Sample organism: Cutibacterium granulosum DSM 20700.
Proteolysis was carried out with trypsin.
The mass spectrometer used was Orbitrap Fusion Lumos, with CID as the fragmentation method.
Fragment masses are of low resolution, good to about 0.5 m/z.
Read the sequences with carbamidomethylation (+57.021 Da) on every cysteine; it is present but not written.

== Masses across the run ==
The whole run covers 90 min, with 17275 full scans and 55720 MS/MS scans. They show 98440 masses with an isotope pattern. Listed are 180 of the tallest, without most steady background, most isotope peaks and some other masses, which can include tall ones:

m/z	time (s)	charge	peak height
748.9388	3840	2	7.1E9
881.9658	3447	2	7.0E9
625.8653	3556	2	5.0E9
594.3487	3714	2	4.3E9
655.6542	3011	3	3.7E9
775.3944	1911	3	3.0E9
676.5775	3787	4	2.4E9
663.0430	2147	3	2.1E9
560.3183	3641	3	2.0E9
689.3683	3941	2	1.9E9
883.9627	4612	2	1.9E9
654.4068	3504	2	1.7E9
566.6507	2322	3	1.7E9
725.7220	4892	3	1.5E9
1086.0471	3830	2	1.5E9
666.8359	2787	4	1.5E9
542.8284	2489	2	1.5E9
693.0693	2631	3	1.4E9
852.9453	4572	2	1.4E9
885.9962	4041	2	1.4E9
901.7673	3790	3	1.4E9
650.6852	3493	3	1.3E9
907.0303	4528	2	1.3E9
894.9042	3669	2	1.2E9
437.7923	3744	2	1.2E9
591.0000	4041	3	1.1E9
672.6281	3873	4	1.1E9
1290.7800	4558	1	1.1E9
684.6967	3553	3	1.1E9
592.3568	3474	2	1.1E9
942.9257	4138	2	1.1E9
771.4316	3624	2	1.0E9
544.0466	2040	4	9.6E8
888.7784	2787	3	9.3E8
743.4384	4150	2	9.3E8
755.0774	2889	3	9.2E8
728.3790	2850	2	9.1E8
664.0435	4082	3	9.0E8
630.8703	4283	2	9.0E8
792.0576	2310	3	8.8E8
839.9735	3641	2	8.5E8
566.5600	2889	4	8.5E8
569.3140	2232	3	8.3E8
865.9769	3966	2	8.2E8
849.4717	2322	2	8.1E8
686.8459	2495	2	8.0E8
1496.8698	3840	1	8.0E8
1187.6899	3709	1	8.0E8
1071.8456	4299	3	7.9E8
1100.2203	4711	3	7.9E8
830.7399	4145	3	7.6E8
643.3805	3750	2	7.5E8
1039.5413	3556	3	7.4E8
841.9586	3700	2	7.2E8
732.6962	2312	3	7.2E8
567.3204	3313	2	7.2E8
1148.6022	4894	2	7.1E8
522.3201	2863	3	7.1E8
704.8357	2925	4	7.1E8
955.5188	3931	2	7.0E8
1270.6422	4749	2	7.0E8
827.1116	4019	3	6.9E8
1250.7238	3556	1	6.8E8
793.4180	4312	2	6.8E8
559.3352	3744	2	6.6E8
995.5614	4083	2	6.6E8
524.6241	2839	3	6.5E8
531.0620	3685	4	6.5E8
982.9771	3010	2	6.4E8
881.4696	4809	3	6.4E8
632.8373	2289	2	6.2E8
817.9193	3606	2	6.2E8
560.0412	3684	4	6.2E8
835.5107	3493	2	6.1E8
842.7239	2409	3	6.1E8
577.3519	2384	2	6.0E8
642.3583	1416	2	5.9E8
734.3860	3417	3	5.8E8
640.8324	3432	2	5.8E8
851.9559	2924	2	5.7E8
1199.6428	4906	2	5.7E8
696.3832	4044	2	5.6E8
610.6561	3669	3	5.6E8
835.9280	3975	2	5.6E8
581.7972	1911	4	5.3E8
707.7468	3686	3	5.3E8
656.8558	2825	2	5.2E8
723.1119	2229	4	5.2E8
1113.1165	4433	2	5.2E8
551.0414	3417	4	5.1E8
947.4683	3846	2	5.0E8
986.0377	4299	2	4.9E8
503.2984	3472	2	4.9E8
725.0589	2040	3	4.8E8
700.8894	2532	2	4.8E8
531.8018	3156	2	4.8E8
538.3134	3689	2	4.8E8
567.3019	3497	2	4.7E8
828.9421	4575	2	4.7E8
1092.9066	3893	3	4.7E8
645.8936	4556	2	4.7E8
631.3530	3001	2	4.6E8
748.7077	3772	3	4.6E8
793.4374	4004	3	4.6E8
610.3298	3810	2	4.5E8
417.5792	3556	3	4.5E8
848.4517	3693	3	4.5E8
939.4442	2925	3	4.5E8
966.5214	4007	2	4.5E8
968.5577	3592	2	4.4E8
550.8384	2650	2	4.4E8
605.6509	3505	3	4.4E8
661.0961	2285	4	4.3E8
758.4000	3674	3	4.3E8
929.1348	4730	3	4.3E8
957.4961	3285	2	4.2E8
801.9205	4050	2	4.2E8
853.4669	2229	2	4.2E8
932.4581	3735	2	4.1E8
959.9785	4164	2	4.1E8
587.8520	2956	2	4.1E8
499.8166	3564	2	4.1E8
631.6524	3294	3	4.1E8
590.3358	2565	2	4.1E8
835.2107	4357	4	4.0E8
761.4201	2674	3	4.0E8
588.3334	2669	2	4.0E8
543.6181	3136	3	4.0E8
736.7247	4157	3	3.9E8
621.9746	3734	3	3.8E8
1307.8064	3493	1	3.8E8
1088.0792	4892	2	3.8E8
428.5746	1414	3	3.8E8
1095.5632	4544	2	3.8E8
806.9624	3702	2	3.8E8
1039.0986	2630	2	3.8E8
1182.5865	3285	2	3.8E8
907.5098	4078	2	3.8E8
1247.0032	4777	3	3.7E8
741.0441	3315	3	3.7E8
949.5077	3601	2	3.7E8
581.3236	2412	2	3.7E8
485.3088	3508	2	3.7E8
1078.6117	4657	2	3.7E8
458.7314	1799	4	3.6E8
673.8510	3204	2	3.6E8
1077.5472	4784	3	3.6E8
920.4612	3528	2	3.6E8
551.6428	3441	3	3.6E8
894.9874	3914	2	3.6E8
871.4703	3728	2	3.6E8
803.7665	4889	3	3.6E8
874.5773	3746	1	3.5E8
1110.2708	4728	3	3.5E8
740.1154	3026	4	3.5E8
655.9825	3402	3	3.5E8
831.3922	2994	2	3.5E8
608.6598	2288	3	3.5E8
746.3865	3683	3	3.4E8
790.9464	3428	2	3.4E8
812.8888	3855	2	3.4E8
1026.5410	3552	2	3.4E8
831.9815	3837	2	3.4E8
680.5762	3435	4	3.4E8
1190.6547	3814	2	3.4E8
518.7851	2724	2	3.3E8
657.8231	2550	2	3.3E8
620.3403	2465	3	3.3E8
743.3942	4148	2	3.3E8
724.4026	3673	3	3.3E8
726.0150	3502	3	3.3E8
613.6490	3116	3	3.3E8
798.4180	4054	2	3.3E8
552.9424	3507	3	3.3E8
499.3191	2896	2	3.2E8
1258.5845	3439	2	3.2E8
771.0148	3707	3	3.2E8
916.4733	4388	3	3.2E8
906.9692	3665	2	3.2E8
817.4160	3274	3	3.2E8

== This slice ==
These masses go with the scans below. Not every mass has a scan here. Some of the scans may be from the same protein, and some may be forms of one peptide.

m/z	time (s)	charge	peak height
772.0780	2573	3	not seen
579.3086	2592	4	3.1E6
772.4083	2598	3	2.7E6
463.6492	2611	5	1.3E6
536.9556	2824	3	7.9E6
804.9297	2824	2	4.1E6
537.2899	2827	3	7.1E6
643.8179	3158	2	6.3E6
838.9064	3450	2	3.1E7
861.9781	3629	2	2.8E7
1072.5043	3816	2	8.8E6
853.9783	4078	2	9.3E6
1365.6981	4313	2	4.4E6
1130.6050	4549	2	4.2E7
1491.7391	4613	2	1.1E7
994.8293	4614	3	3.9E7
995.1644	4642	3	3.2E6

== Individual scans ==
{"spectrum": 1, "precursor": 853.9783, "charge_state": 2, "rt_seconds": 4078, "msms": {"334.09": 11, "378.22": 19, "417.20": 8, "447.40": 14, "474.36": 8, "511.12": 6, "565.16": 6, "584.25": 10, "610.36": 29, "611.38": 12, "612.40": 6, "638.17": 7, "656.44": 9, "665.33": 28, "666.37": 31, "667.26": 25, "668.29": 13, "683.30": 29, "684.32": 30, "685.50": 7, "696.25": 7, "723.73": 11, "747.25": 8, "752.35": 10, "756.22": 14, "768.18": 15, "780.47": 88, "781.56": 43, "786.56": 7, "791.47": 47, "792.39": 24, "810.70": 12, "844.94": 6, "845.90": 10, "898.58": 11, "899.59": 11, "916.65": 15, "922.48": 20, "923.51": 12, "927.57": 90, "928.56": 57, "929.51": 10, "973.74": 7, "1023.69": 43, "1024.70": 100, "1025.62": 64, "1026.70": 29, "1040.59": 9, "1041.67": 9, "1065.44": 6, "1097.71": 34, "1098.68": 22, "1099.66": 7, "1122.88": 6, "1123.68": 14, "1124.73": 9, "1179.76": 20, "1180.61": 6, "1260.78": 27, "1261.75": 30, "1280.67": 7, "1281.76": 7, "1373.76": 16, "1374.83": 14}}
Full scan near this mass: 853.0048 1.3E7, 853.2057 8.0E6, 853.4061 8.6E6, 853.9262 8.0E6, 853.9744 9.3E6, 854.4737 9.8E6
Peptide call: TILVTGVTMPTSIAFR
Match confidence: probable, 90%
Protein: Enoyl-[acyl-carrier-protein] reductase [NADH] (L860_05270, A0A9X5LTZ6)
Annotated peaks:
  791.47 y7
  922.48 y8
  1023.69 y9
  1122.88 y10
  1179.76 y11
  1280.67 y12
  747.25 y14^2
  684.32 b7
  916.65 b9
  666.37 b7-H2O
  898.58 b9-H2O
  656.44 a7
  844.94 precursor-H2O^2
  685.50 b7+i
  792.39 y7+i
  923.51 y8+i
  1180.61 y11+i

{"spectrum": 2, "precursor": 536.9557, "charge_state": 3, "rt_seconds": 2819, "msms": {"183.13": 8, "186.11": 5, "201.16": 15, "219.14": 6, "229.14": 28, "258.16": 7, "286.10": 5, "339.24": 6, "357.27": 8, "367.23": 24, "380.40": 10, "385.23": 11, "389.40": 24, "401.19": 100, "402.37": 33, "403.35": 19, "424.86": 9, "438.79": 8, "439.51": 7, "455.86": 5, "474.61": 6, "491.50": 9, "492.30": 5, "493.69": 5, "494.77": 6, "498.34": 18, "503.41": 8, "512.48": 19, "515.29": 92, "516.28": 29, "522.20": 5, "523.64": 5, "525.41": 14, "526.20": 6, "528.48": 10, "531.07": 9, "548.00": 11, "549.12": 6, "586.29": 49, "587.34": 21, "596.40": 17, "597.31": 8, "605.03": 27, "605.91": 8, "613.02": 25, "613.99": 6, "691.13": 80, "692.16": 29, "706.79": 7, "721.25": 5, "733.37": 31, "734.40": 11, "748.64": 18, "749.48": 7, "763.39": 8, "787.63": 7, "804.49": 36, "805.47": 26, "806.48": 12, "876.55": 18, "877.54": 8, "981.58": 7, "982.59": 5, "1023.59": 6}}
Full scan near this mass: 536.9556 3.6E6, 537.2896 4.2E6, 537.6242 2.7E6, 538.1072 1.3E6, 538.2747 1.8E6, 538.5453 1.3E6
Peptide call: LDGVVHAIAFANPER
Match confidence: secure, 99%
Protein: Enoyl-[acyl-carrier-protein] reductase [NADH] (L860_05270, A0A9X5LTZ6)
Annotated peaks:
  401.19 y3
  515.29 y4
  586.29 y5
  733.37 y6
  804.49 y7
  494.77 y9^2
  613.02 y11^2
  691.13 y13^2
  748.64 y14^2
  229.14 b2
  286.10 b3
  385.23 b4
  876.55 b9
  438.79 b9^2
  1023.59 b10
  512.48 b10^2
  548.00 b11^2
  605.03 b12^2
  498.34 y4-NH3
  503.41 b10-H2O^2
  357.27 a4
  201.16 a2 or y3^2
  367.23 b4-H2O or y6^2
  531.07 precursor-H2O^3
  402.37 y3+i
  516.28 y4+i
  587.34 y5+i
  734.40 y6+i
  877.54 b9+i

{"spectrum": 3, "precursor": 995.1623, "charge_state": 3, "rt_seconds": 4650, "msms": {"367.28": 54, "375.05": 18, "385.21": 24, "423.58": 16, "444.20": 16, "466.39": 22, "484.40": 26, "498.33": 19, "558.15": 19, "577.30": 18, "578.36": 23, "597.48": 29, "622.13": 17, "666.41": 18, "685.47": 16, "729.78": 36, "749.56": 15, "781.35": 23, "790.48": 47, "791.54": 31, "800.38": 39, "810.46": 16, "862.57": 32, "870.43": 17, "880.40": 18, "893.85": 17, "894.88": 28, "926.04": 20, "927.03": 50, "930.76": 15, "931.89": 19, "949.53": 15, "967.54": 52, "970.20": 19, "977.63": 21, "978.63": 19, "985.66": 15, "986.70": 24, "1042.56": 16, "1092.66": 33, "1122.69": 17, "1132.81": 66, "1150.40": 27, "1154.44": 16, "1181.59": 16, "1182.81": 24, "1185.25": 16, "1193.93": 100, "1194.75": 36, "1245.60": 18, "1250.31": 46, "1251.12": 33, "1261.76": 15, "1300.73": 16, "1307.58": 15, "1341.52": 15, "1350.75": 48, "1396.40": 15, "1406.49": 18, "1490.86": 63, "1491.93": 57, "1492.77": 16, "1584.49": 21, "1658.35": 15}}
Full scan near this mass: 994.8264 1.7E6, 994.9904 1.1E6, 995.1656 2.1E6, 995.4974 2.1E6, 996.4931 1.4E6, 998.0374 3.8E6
Peptide call: AIVSLLSDWFPATTGEMIHVDGGLHSTGA via the M+1 peak
Match confidence: probable, 90%
Protein: Enoyl-[acyl-carrier-protein] reductase [NADH] (L860_05270, A0A9X5LTZ6)
Annotated peaks:
  926.04 y19^2
  1092.66 y21^2
  1150.40 y22^2
  1193.93 y23^2
  1250.31 y24^2
  484.40 b5
  597.48 b6
  985.66 b9
  1132.81 b10
  1300.73 b12
  466.39 b5-H2O
  666.41 b7-H2O

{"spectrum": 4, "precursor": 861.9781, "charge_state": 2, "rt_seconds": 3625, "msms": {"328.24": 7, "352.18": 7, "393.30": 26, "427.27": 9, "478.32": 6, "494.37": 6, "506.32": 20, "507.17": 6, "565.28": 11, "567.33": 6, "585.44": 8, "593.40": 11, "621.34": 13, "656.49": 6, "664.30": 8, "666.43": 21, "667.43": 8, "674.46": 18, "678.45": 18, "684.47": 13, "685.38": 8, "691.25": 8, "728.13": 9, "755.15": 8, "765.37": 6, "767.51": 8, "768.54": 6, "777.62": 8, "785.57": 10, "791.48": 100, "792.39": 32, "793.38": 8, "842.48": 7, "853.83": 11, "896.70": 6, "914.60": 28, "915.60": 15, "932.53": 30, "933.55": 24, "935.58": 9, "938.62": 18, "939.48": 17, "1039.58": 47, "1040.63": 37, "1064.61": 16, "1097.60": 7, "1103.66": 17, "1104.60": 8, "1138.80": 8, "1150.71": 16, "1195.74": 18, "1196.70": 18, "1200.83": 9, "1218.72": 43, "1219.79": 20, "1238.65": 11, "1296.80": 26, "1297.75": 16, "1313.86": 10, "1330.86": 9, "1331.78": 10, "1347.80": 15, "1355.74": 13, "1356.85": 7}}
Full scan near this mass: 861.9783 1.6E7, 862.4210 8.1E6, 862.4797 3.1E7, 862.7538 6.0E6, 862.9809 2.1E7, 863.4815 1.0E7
Against scan 1, this peptide measures about 16.00 Da heavier. The peaks in common include that scan's b7 and y7. Shifted by that mass: scan 1's b9 to 932.53, y8 to 938.62, y9 to 1039.58, y10 to 1138.80, y11 to 1195.74.
Peptide call: TILVTGVTM(ox)PTSIAFR
Match confidence: secure, 99%
Protein: Enoyl-[acyl-carrier-protein] reductase [NADH] (L860_05270, A0A9X5LTZ6)
Annotated peaks:
  393.30 y3
  506.32 y4
  593.40 y5
  791.48 y7
  938.62 y8
  1039.58 y9
  1138.80 y10
  1195.74 y11
  1296.80 y12
  755.15 y14^2
  328.24 b3
  427.27 b4
  585.44 b6
  684.47 b7
  785.57 b8
  932.53 b9
  1330.86 b13
  567.33 b6-H2O
  666.43 b7-H2O
  767.51 b8-H2O
  914.60 b9-H2O
  656.49 a7
  507.17 y4+i
  792.39 y7+i
  915.60 b9-H2O+i
  1040.63 y9+i
  1297.75 y12+i

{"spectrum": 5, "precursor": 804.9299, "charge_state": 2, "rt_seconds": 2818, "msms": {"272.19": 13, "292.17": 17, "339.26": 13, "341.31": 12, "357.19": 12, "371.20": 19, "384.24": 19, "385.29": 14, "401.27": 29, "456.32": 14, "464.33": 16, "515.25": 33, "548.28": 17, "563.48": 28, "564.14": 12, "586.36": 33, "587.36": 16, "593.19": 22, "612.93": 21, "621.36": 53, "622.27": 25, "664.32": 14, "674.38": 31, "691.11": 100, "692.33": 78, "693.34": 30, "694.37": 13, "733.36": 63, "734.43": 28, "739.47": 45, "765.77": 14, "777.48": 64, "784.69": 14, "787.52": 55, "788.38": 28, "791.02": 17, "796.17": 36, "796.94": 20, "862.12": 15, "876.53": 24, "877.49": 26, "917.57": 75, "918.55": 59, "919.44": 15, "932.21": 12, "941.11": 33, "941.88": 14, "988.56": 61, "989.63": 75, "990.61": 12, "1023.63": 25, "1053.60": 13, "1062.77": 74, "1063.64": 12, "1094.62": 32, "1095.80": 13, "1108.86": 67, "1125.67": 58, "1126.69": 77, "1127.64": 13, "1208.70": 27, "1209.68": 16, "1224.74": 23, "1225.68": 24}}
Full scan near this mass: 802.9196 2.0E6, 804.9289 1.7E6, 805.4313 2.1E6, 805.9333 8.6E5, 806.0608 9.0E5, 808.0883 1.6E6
The same neutral mass as scan 2, at another charge and at about the same time. Recurring here: that scan's b9, b10, y3, y4, y5, y6, y11^2 and y13^2.
Peptide call: LDGVVHAIAFANPER
Match confidence: secure, 99%
Protein: Enoyl-[acyl-carrier-protein] reductase [NADH] (L860_05270, A0A9X5LTZ6)
Annotated peaks:
  401.27 y3
  515.25 y4
  586.36 y5
  733.36 y6
  917.57 y8
  988.56 y9
  1125.67 y10
  563.48 y10^2
  1224.74 y11
  612.93 y11^2
  691.11 y13^2
  621.36 b6
  876.53 b9
  1023.63 b10
  1094.62 b11
  1208.70 b12
  384.24 y3-NH3
  674.38 b7-H2O
  787.52 b8-H2O
  357.19 a4
  456.32 a5
  796.17 precursor-H2O^2
  587.36 y5+i
  622.27 b6+i
  734.43 y6+i
  788.38 b8-H2O+i
  1095.80 b11+i
  1209.68 b12+i

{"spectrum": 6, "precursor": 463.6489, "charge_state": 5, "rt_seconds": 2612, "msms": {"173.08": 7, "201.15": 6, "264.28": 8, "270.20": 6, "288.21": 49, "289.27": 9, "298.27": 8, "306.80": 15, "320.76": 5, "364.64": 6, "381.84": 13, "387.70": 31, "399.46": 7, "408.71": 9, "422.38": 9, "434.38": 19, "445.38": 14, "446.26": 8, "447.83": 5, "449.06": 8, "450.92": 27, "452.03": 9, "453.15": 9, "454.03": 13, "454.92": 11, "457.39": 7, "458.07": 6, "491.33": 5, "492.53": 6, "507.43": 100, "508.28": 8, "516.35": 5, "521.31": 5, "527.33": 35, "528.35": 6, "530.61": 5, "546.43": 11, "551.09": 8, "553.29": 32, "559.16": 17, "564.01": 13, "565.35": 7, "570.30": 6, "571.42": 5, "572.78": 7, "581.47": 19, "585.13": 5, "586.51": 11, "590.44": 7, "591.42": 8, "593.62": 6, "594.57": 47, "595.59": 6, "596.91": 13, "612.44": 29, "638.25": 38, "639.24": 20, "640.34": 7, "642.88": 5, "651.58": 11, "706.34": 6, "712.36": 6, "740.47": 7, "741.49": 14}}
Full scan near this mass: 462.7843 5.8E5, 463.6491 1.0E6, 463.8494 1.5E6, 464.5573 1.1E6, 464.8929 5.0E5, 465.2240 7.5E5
Peptide call: IREQIQHWPLLGHMAEVEK
Match confidence: secure, 99%
Protein: NADH-quinone oxidoreductase subunit B (nuoB, A0A9X5LUI5)
Annotated peaks:
  288.21 y5^2
  706.34 y6
  422.38 y7^2
  450.92 y8^2
  507.43 y9^2
  564.01 y10^2
  408.71 y11^3
  559.16 y14^3
  596.91 y15^3
  270.20 b2
  527.33 b4
  546.43 b8^2
  594.57 b9^2
  651.58 b10^2
  612.44 y11^2 or a5
  528.35 b4+i

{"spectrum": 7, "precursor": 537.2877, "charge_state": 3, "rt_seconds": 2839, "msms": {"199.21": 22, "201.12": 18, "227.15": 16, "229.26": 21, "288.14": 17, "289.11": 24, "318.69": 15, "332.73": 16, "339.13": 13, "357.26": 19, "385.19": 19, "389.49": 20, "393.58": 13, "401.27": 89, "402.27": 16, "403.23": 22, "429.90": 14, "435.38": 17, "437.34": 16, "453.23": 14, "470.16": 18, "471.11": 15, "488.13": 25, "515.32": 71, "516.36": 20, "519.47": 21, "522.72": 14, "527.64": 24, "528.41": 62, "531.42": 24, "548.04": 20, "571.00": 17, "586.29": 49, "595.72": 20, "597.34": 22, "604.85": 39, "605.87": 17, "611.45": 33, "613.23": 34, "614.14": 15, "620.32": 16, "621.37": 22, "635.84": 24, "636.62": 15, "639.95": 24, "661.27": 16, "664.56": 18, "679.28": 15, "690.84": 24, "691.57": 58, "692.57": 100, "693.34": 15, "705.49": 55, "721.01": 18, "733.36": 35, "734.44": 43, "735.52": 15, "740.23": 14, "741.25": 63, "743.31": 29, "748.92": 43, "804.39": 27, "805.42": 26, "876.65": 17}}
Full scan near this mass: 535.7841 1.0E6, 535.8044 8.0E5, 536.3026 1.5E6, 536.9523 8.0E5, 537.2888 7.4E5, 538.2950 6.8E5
Peptide call: LDGVVHAIAFANPER via the M+1 peak
Match confidence: secure, 99%
Protein: Enoyl-[acyl-carrier-protein] reductase [NADH] (L860_05270, A0A9X5LTZ6)
Annotated peaks:
  401.27 y3
  515.32 y4
  586.29 y5
  733.36 y6
  804.39 y7
  613.23 y11^2
  690.84 y13^2
  385.19 b4
  621.37 b6
  548.04 b11^2
  604.85 b12^2
  429.90 b9-H2O^2
  357.26 a4
  201.12 a2 or y3^2
  402.27 y3+i
  516.36 y4+i

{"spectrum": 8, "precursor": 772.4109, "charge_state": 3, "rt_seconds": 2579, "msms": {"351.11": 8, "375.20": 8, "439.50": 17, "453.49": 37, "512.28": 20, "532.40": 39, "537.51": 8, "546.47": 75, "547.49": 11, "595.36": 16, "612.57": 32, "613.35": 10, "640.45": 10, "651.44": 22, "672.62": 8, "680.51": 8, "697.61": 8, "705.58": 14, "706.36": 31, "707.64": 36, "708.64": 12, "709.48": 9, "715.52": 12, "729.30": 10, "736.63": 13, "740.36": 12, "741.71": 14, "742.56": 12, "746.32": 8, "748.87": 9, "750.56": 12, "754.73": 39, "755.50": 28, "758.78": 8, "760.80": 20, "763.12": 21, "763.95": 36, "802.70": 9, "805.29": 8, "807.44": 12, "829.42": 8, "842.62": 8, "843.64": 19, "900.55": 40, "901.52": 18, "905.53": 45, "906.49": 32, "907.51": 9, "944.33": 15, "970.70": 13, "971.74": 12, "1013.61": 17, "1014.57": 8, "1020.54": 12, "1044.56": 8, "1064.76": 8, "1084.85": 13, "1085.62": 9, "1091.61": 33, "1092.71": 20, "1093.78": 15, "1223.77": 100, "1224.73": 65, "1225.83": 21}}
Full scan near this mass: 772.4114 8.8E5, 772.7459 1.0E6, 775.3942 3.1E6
Peptide call: IREQIQHWPLLGHMAEVEK via the M+1 peak
Match confidence: probable, 95%
Protein: NADH-quinone oxidoreductase subunit B (nuoB, A0A9X5LUI5)
Annotated peaks:
  375.20 y3
  706.36 y6
  900.55 y8
  1013.61 y9
  1223.77 y11
  612.57 y11^2
  705.58 y12^2
  640.45 b5
  905.53 b7
  453.49 b7^2
  1091.61 b8
  546.47 b8^2
  651.44 b10^2
  736.63 b12^2
  805.29 b13^2
  970.70 b16^2
  1084.85 b18^2
  750.56 b6-H2O
  901.52 y8+i
  906.49 b7+i
  1014.57 y9+i
  1092.71 b8+i
  1224.73 y11+i

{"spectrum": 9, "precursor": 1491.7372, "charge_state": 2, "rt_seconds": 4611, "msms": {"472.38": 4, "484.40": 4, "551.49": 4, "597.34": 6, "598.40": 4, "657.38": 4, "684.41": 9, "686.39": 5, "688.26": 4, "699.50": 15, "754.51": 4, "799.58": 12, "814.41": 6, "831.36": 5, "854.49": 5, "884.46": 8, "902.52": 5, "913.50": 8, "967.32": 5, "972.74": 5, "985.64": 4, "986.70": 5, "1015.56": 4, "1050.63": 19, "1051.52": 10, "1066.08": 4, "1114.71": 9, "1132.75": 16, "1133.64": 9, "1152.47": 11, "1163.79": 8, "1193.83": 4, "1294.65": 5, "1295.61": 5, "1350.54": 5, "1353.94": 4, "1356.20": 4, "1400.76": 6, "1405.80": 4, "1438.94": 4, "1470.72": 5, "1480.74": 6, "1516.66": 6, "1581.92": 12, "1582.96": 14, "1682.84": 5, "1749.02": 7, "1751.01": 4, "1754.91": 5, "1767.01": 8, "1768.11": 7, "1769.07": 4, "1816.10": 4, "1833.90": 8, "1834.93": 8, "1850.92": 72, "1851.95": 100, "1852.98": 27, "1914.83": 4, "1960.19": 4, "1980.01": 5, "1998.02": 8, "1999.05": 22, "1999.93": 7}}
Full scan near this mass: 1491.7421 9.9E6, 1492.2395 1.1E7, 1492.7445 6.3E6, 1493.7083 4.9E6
Peptide call: AIVSLLSDWFPATTGEMIHVDGGLHSTGA
Match confidence: secure, 99%
Protein: Enoyl-[acyl-carrier-protein] reductase [NADH] (L860_05270, A0A9X5LTZ6)
Annotated peaks:
  472.38 y5
  699.50 y8
  814.41 y9
  913.50 y10
  1050.63 y11
  1163.79 y12
  1294.65 y13
  1480.74 y15
  1581.92 y16
  1682.84 y17
  1850.92 y19
  1998.02 y20
  1193.83 y23^2
  484.40 b5
  684.41 b7
  799.58 b8
  985.64 b9
  1132.75 b10
  1405.80 y14-H2O
  1980.01 y20-H2O
  1114.71 b10-H2O
  1051.52 y11+i
  1133.64 b10+i
  1295.61 y13+i
  1582.96 y16+i
  1851.95 y19+i

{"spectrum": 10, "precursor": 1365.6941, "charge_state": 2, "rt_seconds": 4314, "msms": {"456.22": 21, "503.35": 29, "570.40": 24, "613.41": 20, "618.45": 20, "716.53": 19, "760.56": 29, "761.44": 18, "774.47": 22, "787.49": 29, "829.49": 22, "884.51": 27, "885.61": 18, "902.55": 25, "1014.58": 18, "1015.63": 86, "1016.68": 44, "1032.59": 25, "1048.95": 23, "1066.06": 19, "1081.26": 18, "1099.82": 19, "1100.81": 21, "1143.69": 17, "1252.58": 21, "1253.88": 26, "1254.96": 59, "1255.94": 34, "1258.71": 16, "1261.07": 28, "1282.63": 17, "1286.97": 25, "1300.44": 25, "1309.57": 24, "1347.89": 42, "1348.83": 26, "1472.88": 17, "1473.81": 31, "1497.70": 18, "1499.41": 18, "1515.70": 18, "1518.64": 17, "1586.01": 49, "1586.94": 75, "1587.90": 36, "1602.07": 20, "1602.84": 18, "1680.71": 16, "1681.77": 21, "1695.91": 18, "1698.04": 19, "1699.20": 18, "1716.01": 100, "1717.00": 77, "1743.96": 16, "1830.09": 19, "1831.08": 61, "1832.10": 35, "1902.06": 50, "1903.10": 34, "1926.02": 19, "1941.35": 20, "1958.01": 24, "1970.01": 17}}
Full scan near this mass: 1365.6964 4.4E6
Peptide call: QDGAWGSKGKGPNVNTTAWVAPGLYR
Match confidence: uncertain, 50%
Could also be: another sequence or form (uncertain, 50%)
Protein: Terpene cyclase/mutase family protein (L860_02435, A0A9X5LV09), if the peptide is right
Annotated peaks:
  1032.59 y9
  1716.01 y16
  1015.63 b10
  1014.58 y9-H2O
  1698.04 y16-H2O
  1681.77 b17-NH3
  1016.68 b10+i
  1699.20 y16-H2O+i
  1717.00 y16+i

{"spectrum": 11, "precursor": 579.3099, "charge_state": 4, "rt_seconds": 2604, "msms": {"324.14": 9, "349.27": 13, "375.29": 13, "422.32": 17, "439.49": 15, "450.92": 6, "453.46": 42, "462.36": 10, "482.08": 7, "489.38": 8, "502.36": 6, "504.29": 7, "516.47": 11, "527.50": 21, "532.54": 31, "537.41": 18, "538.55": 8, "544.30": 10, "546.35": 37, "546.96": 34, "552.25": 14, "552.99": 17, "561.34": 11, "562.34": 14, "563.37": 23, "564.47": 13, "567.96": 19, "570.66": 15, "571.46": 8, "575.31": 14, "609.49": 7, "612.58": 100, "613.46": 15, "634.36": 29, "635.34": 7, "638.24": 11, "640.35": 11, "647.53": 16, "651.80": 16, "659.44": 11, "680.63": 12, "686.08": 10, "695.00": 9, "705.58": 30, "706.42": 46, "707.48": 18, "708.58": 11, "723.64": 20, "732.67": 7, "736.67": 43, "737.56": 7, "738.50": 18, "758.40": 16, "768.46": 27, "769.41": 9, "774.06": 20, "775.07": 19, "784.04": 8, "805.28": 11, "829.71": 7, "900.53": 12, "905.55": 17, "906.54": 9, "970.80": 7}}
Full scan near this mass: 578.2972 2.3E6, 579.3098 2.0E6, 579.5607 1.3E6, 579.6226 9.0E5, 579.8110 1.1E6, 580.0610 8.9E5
Same neutral mass as scan 6, at another charge and at about the same time. The peaks in common include scan 6's b4, b8^2, b10^2, y6 and y8^2.
Peptide call: IREQIQHWPLLGHMAEVEK
Match confidence: secure, 99%
Protein: NADH-quinone oxidoreductase subunit B (nuoB, A0A9X5LUI5)
Annotated peaks:
  375.29 y3
  504.29 y4
  575.31 y5
  706.42 y6
  900.53 y8
  450.92 y8^2
  612.58 y11^2
  705.58 y12^2
  774.06 y13^2
  527.50 b4
  640.35 b5
  768.46 b6
  905.55 b7
  453.46 b7^2
  546.35 b8^2
  651.80 b10^2
  736.67 b12^2
  805.28 b13^2
  970.80 b16^2
  707.48 y6+i
  769.41 b6+i
  906.54 b7+i

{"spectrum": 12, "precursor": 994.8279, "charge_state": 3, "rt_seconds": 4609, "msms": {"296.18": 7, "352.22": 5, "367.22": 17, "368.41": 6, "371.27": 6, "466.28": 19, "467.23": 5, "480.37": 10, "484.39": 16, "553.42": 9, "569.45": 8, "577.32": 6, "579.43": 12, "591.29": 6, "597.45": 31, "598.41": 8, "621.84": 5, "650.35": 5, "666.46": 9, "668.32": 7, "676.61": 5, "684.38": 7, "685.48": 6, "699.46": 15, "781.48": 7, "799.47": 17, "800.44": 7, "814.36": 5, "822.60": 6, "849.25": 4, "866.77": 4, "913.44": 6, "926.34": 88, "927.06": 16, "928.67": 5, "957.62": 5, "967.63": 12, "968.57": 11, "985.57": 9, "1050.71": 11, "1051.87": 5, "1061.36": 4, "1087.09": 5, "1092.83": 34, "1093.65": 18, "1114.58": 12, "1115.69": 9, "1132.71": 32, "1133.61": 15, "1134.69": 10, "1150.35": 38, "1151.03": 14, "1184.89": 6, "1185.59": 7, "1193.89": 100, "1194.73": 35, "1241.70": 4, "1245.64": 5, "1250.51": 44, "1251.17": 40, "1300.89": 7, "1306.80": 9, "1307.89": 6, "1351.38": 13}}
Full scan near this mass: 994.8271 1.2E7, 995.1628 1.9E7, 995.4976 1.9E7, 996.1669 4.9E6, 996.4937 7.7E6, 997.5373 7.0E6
Same neutral mass as scan 9, in a different charge state and at about the same time. The peaks in common include scan 9's b8, b9, b10, y8, y9, y10, y11 and y23^2.
Peptide call: AIVSLLSDWFPATTGEMIHVDGGLHSTGA
Match confidence: probable, 90%
Protein: Enoyl-[acyl-carrier-protein] reductase [NADH] (L860_05270, A0A9X5LTZ6)
Annotated peaks:
  699.46 y8
  814.36 y9
  913.44 y10
  1050.71 y11
  926.34 y19^2
  1092.83 y21^2
  1150.35 y22^2
  1193.89 y23^2
  1250.51 y24^2
  1306.80 y25^2
  371.27 b4
  484.39 b5
  597.45 b6
  684.38 b7
  799.47 b8
  985.57 b9
  1132.71 b10
  1300.89 b12
  466.28 b5-H2O
  579.43 b6-H2O
  666.46 b7-H2O
  781.48 b8-H2O
  967.63 b9-H2O
  1114.58 b10-H2O
  569.45 a6
  957.62 a9
  467.23 b5-H2O+i
  598.41 b6+i
  800.44 b8+i
  1051.87 y11+i
  1115.69 b10-H2O+i
  1133.61 b10+i

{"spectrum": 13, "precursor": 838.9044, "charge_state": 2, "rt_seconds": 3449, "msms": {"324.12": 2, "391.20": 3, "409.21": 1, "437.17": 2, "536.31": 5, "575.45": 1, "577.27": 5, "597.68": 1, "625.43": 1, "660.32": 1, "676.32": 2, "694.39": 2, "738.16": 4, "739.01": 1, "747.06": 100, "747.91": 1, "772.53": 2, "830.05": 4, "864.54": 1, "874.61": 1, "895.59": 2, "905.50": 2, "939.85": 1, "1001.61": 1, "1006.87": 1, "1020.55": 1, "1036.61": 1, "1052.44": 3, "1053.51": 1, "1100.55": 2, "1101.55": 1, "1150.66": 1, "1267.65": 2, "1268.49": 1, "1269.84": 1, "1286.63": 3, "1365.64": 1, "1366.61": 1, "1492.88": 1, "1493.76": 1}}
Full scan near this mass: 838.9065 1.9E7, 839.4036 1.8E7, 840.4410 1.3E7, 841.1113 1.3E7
Peptide call: AIPGASQFNDVWSER
Match confidence: secure, 99%
Protein: Enoyl-[acyl-carrier-protein] reductase [NADH] (L860_05270, A0A9X5LTZ6)
Annotated peaks:
  391.20 y3
  577.27 y4
  676.32 y5
  905.50 y7
  1052.44 y8
  1267.65 y10
  747.06 y13^2
  1100.55 b11
  1286.63 b12
  830.05 precursor-H2O^2
  1053.51 y8+i
  1101.55 b11+i
  1268.49 y10+i

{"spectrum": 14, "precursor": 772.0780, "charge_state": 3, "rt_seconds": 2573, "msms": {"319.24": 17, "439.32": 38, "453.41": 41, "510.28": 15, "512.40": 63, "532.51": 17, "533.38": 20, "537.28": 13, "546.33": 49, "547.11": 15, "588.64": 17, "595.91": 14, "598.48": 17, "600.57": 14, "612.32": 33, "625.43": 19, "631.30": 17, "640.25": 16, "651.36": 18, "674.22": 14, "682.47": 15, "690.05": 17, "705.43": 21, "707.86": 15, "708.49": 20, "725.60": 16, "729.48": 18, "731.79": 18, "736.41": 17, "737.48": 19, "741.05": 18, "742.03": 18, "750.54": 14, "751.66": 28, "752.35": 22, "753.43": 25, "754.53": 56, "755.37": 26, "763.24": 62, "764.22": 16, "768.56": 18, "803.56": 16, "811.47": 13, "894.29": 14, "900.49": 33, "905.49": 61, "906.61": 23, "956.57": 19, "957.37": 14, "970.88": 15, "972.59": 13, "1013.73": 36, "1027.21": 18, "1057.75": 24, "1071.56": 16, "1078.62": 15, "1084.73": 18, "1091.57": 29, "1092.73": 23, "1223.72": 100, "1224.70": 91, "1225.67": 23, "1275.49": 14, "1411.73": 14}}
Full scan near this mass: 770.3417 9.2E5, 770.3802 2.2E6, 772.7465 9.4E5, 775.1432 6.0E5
Same neutral mass as scan 11, in a different charge state. Recurring here: that scan's b7^2, b8^2, b10^2, b12^2, b16^2, y8, y11^2 and y12^2.
Peptide call: IREQIQHWPLLGHMAEVEK
Match confidence: secure, 99%
Protein: NADH-quinone oxidoreductase subunit B (nuoB, A0A9X5LUI5)
Annotated peaks:
  900.49 y8
  1013.73 y9
  1223.72 y11
  612.32 y11^2
  705.43 y12^2
  640.25 b5
  768.56 b6
  905.49 b7
  453.41 b7^2
  1091.57 b8
  546.33 b8^2
  651.36 b10^2
  707.86 b11^2
  736.41 b12^2
  970.88 b16^2
  1084.73 b18^2
  510.28 b4-NH3
  750.54 b6-H2O
  906.61 b7+i
  1092.73 b8+i
  1224.70 y11+i

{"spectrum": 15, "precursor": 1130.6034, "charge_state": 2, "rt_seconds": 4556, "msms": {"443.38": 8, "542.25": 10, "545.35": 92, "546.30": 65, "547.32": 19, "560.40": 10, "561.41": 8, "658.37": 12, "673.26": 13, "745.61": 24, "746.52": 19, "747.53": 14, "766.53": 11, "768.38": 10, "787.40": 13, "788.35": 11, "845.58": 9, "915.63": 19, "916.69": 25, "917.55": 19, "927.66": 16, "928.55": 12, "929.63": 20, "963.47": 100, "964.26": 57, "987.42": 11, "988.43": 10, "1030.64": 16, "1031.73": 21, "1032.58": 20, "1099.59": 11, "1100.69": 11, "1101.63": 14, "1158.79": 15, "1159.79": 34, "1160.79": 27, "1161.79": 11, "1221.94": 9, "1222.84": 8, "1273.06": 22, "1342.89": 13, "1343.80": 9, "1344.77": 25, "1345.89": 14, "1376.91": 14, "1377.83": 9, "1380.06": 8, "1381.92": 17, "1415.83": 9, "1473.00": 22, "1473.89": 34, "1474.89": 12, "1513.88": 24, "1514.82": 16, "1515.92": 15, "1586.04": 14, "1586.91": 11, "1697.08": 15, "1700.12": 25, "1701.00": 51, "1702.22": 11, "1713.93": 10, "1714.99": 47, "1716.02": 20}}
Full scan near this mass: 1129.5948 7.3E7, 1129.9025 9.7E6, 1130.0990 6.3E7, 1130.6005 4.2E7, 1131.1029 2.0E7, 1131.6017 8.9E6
Peptide call: no reliable match

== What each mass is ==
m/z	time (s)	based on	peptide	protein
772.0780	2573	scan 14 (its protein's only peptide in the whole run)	IREQIQHWPLLGHMAEVEK	nuoB (rests on one peptide)
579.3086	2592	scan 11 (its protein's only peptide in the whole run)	IREQIQHWPLLGHMAEVEK	nuoB (rests on one peptide)
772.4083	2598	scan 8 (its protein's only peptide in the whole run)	IREQIQHWPLLGHMAEVEK via the M+1 peak	nuoB (rests on one peptide)
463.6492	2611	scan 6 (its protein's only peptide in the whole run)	IREQIQHWPLLGHMAEVEK	nuoB (rests on one peptide)
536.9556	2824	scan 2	LDGVVHAIAFANPER	Enoyl-[acyl-carrier-protein] reductase [NADH] (A0A9X5LTZ6)
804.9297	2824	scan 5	LDGVVHAIAFANPER	Enoyl-[acyl-carrier-protein] reductase [NADH] (A0A9X5LTZ6)
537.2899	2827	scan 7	LDGVVHAIAFANPER via the M+1 peak	Enoyl-[acyl-carrier-protein] reductase [NADH] (A0A9X5LTZ6)
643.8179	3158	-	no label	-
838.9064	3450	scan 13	AIPGASQFNDVWSER	Enoyl-[acyl-carrier-protein] reductase [NADH] (A0A9X5LTZ6)
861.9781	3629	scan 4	TILVTGVTM(ox)PTSIAFR	Enoyl-[acyl-carrier-protein] reductase [NADH] (A0A9X5LTZ6)
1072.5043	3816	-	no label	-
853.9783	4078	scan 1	TILVTGVTMPTSIAFR	Enoyl-[acyl-carrier-protein] reductase [NADH] (A0A9X5LTZ6)
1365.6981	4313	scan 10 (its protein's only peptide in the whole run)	QDGAWGSKGKGPNVNTTAWVAPGLYR (uncertain)	Terpene cyclase/mutase family protein (A0A9X5LV09), if the peptide is right (rests on one peptide)
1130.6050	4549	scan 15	no label	-
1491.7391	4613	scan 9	AIVSLLSDWFPATTGEMIHVDGGLHSTGA	Enoyl-[acyl-carrier-protein] reductase [NADH] (A0A9X5LTZ6)
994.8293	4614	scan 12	AIVSLLSDWFPATTGEMIHVDGGLHSTGA	Enoyl-[acyl-carrier-protein] reductase [NADH] (A0A9X5LTZ6)
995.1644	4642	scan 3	AIVSLLSDWFPATTGEMIHVDGGLHSTGA via the M+1 peak	Enoyl-[acyl-carrier-protein] reductase [NADH] (A0A9X5LTZ6)

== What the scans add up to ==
- Scans 1, 2, 3, 4, 5, 7, 9, 12 and 13: 4 peptides of Enoyl-[acyl-carrier-protein] reductase [NADH] (L860_05270, A0A9X5LTZ6). These scans cover residues 8-23, 86-100, 199-213 and 229-257 of its 257 residues.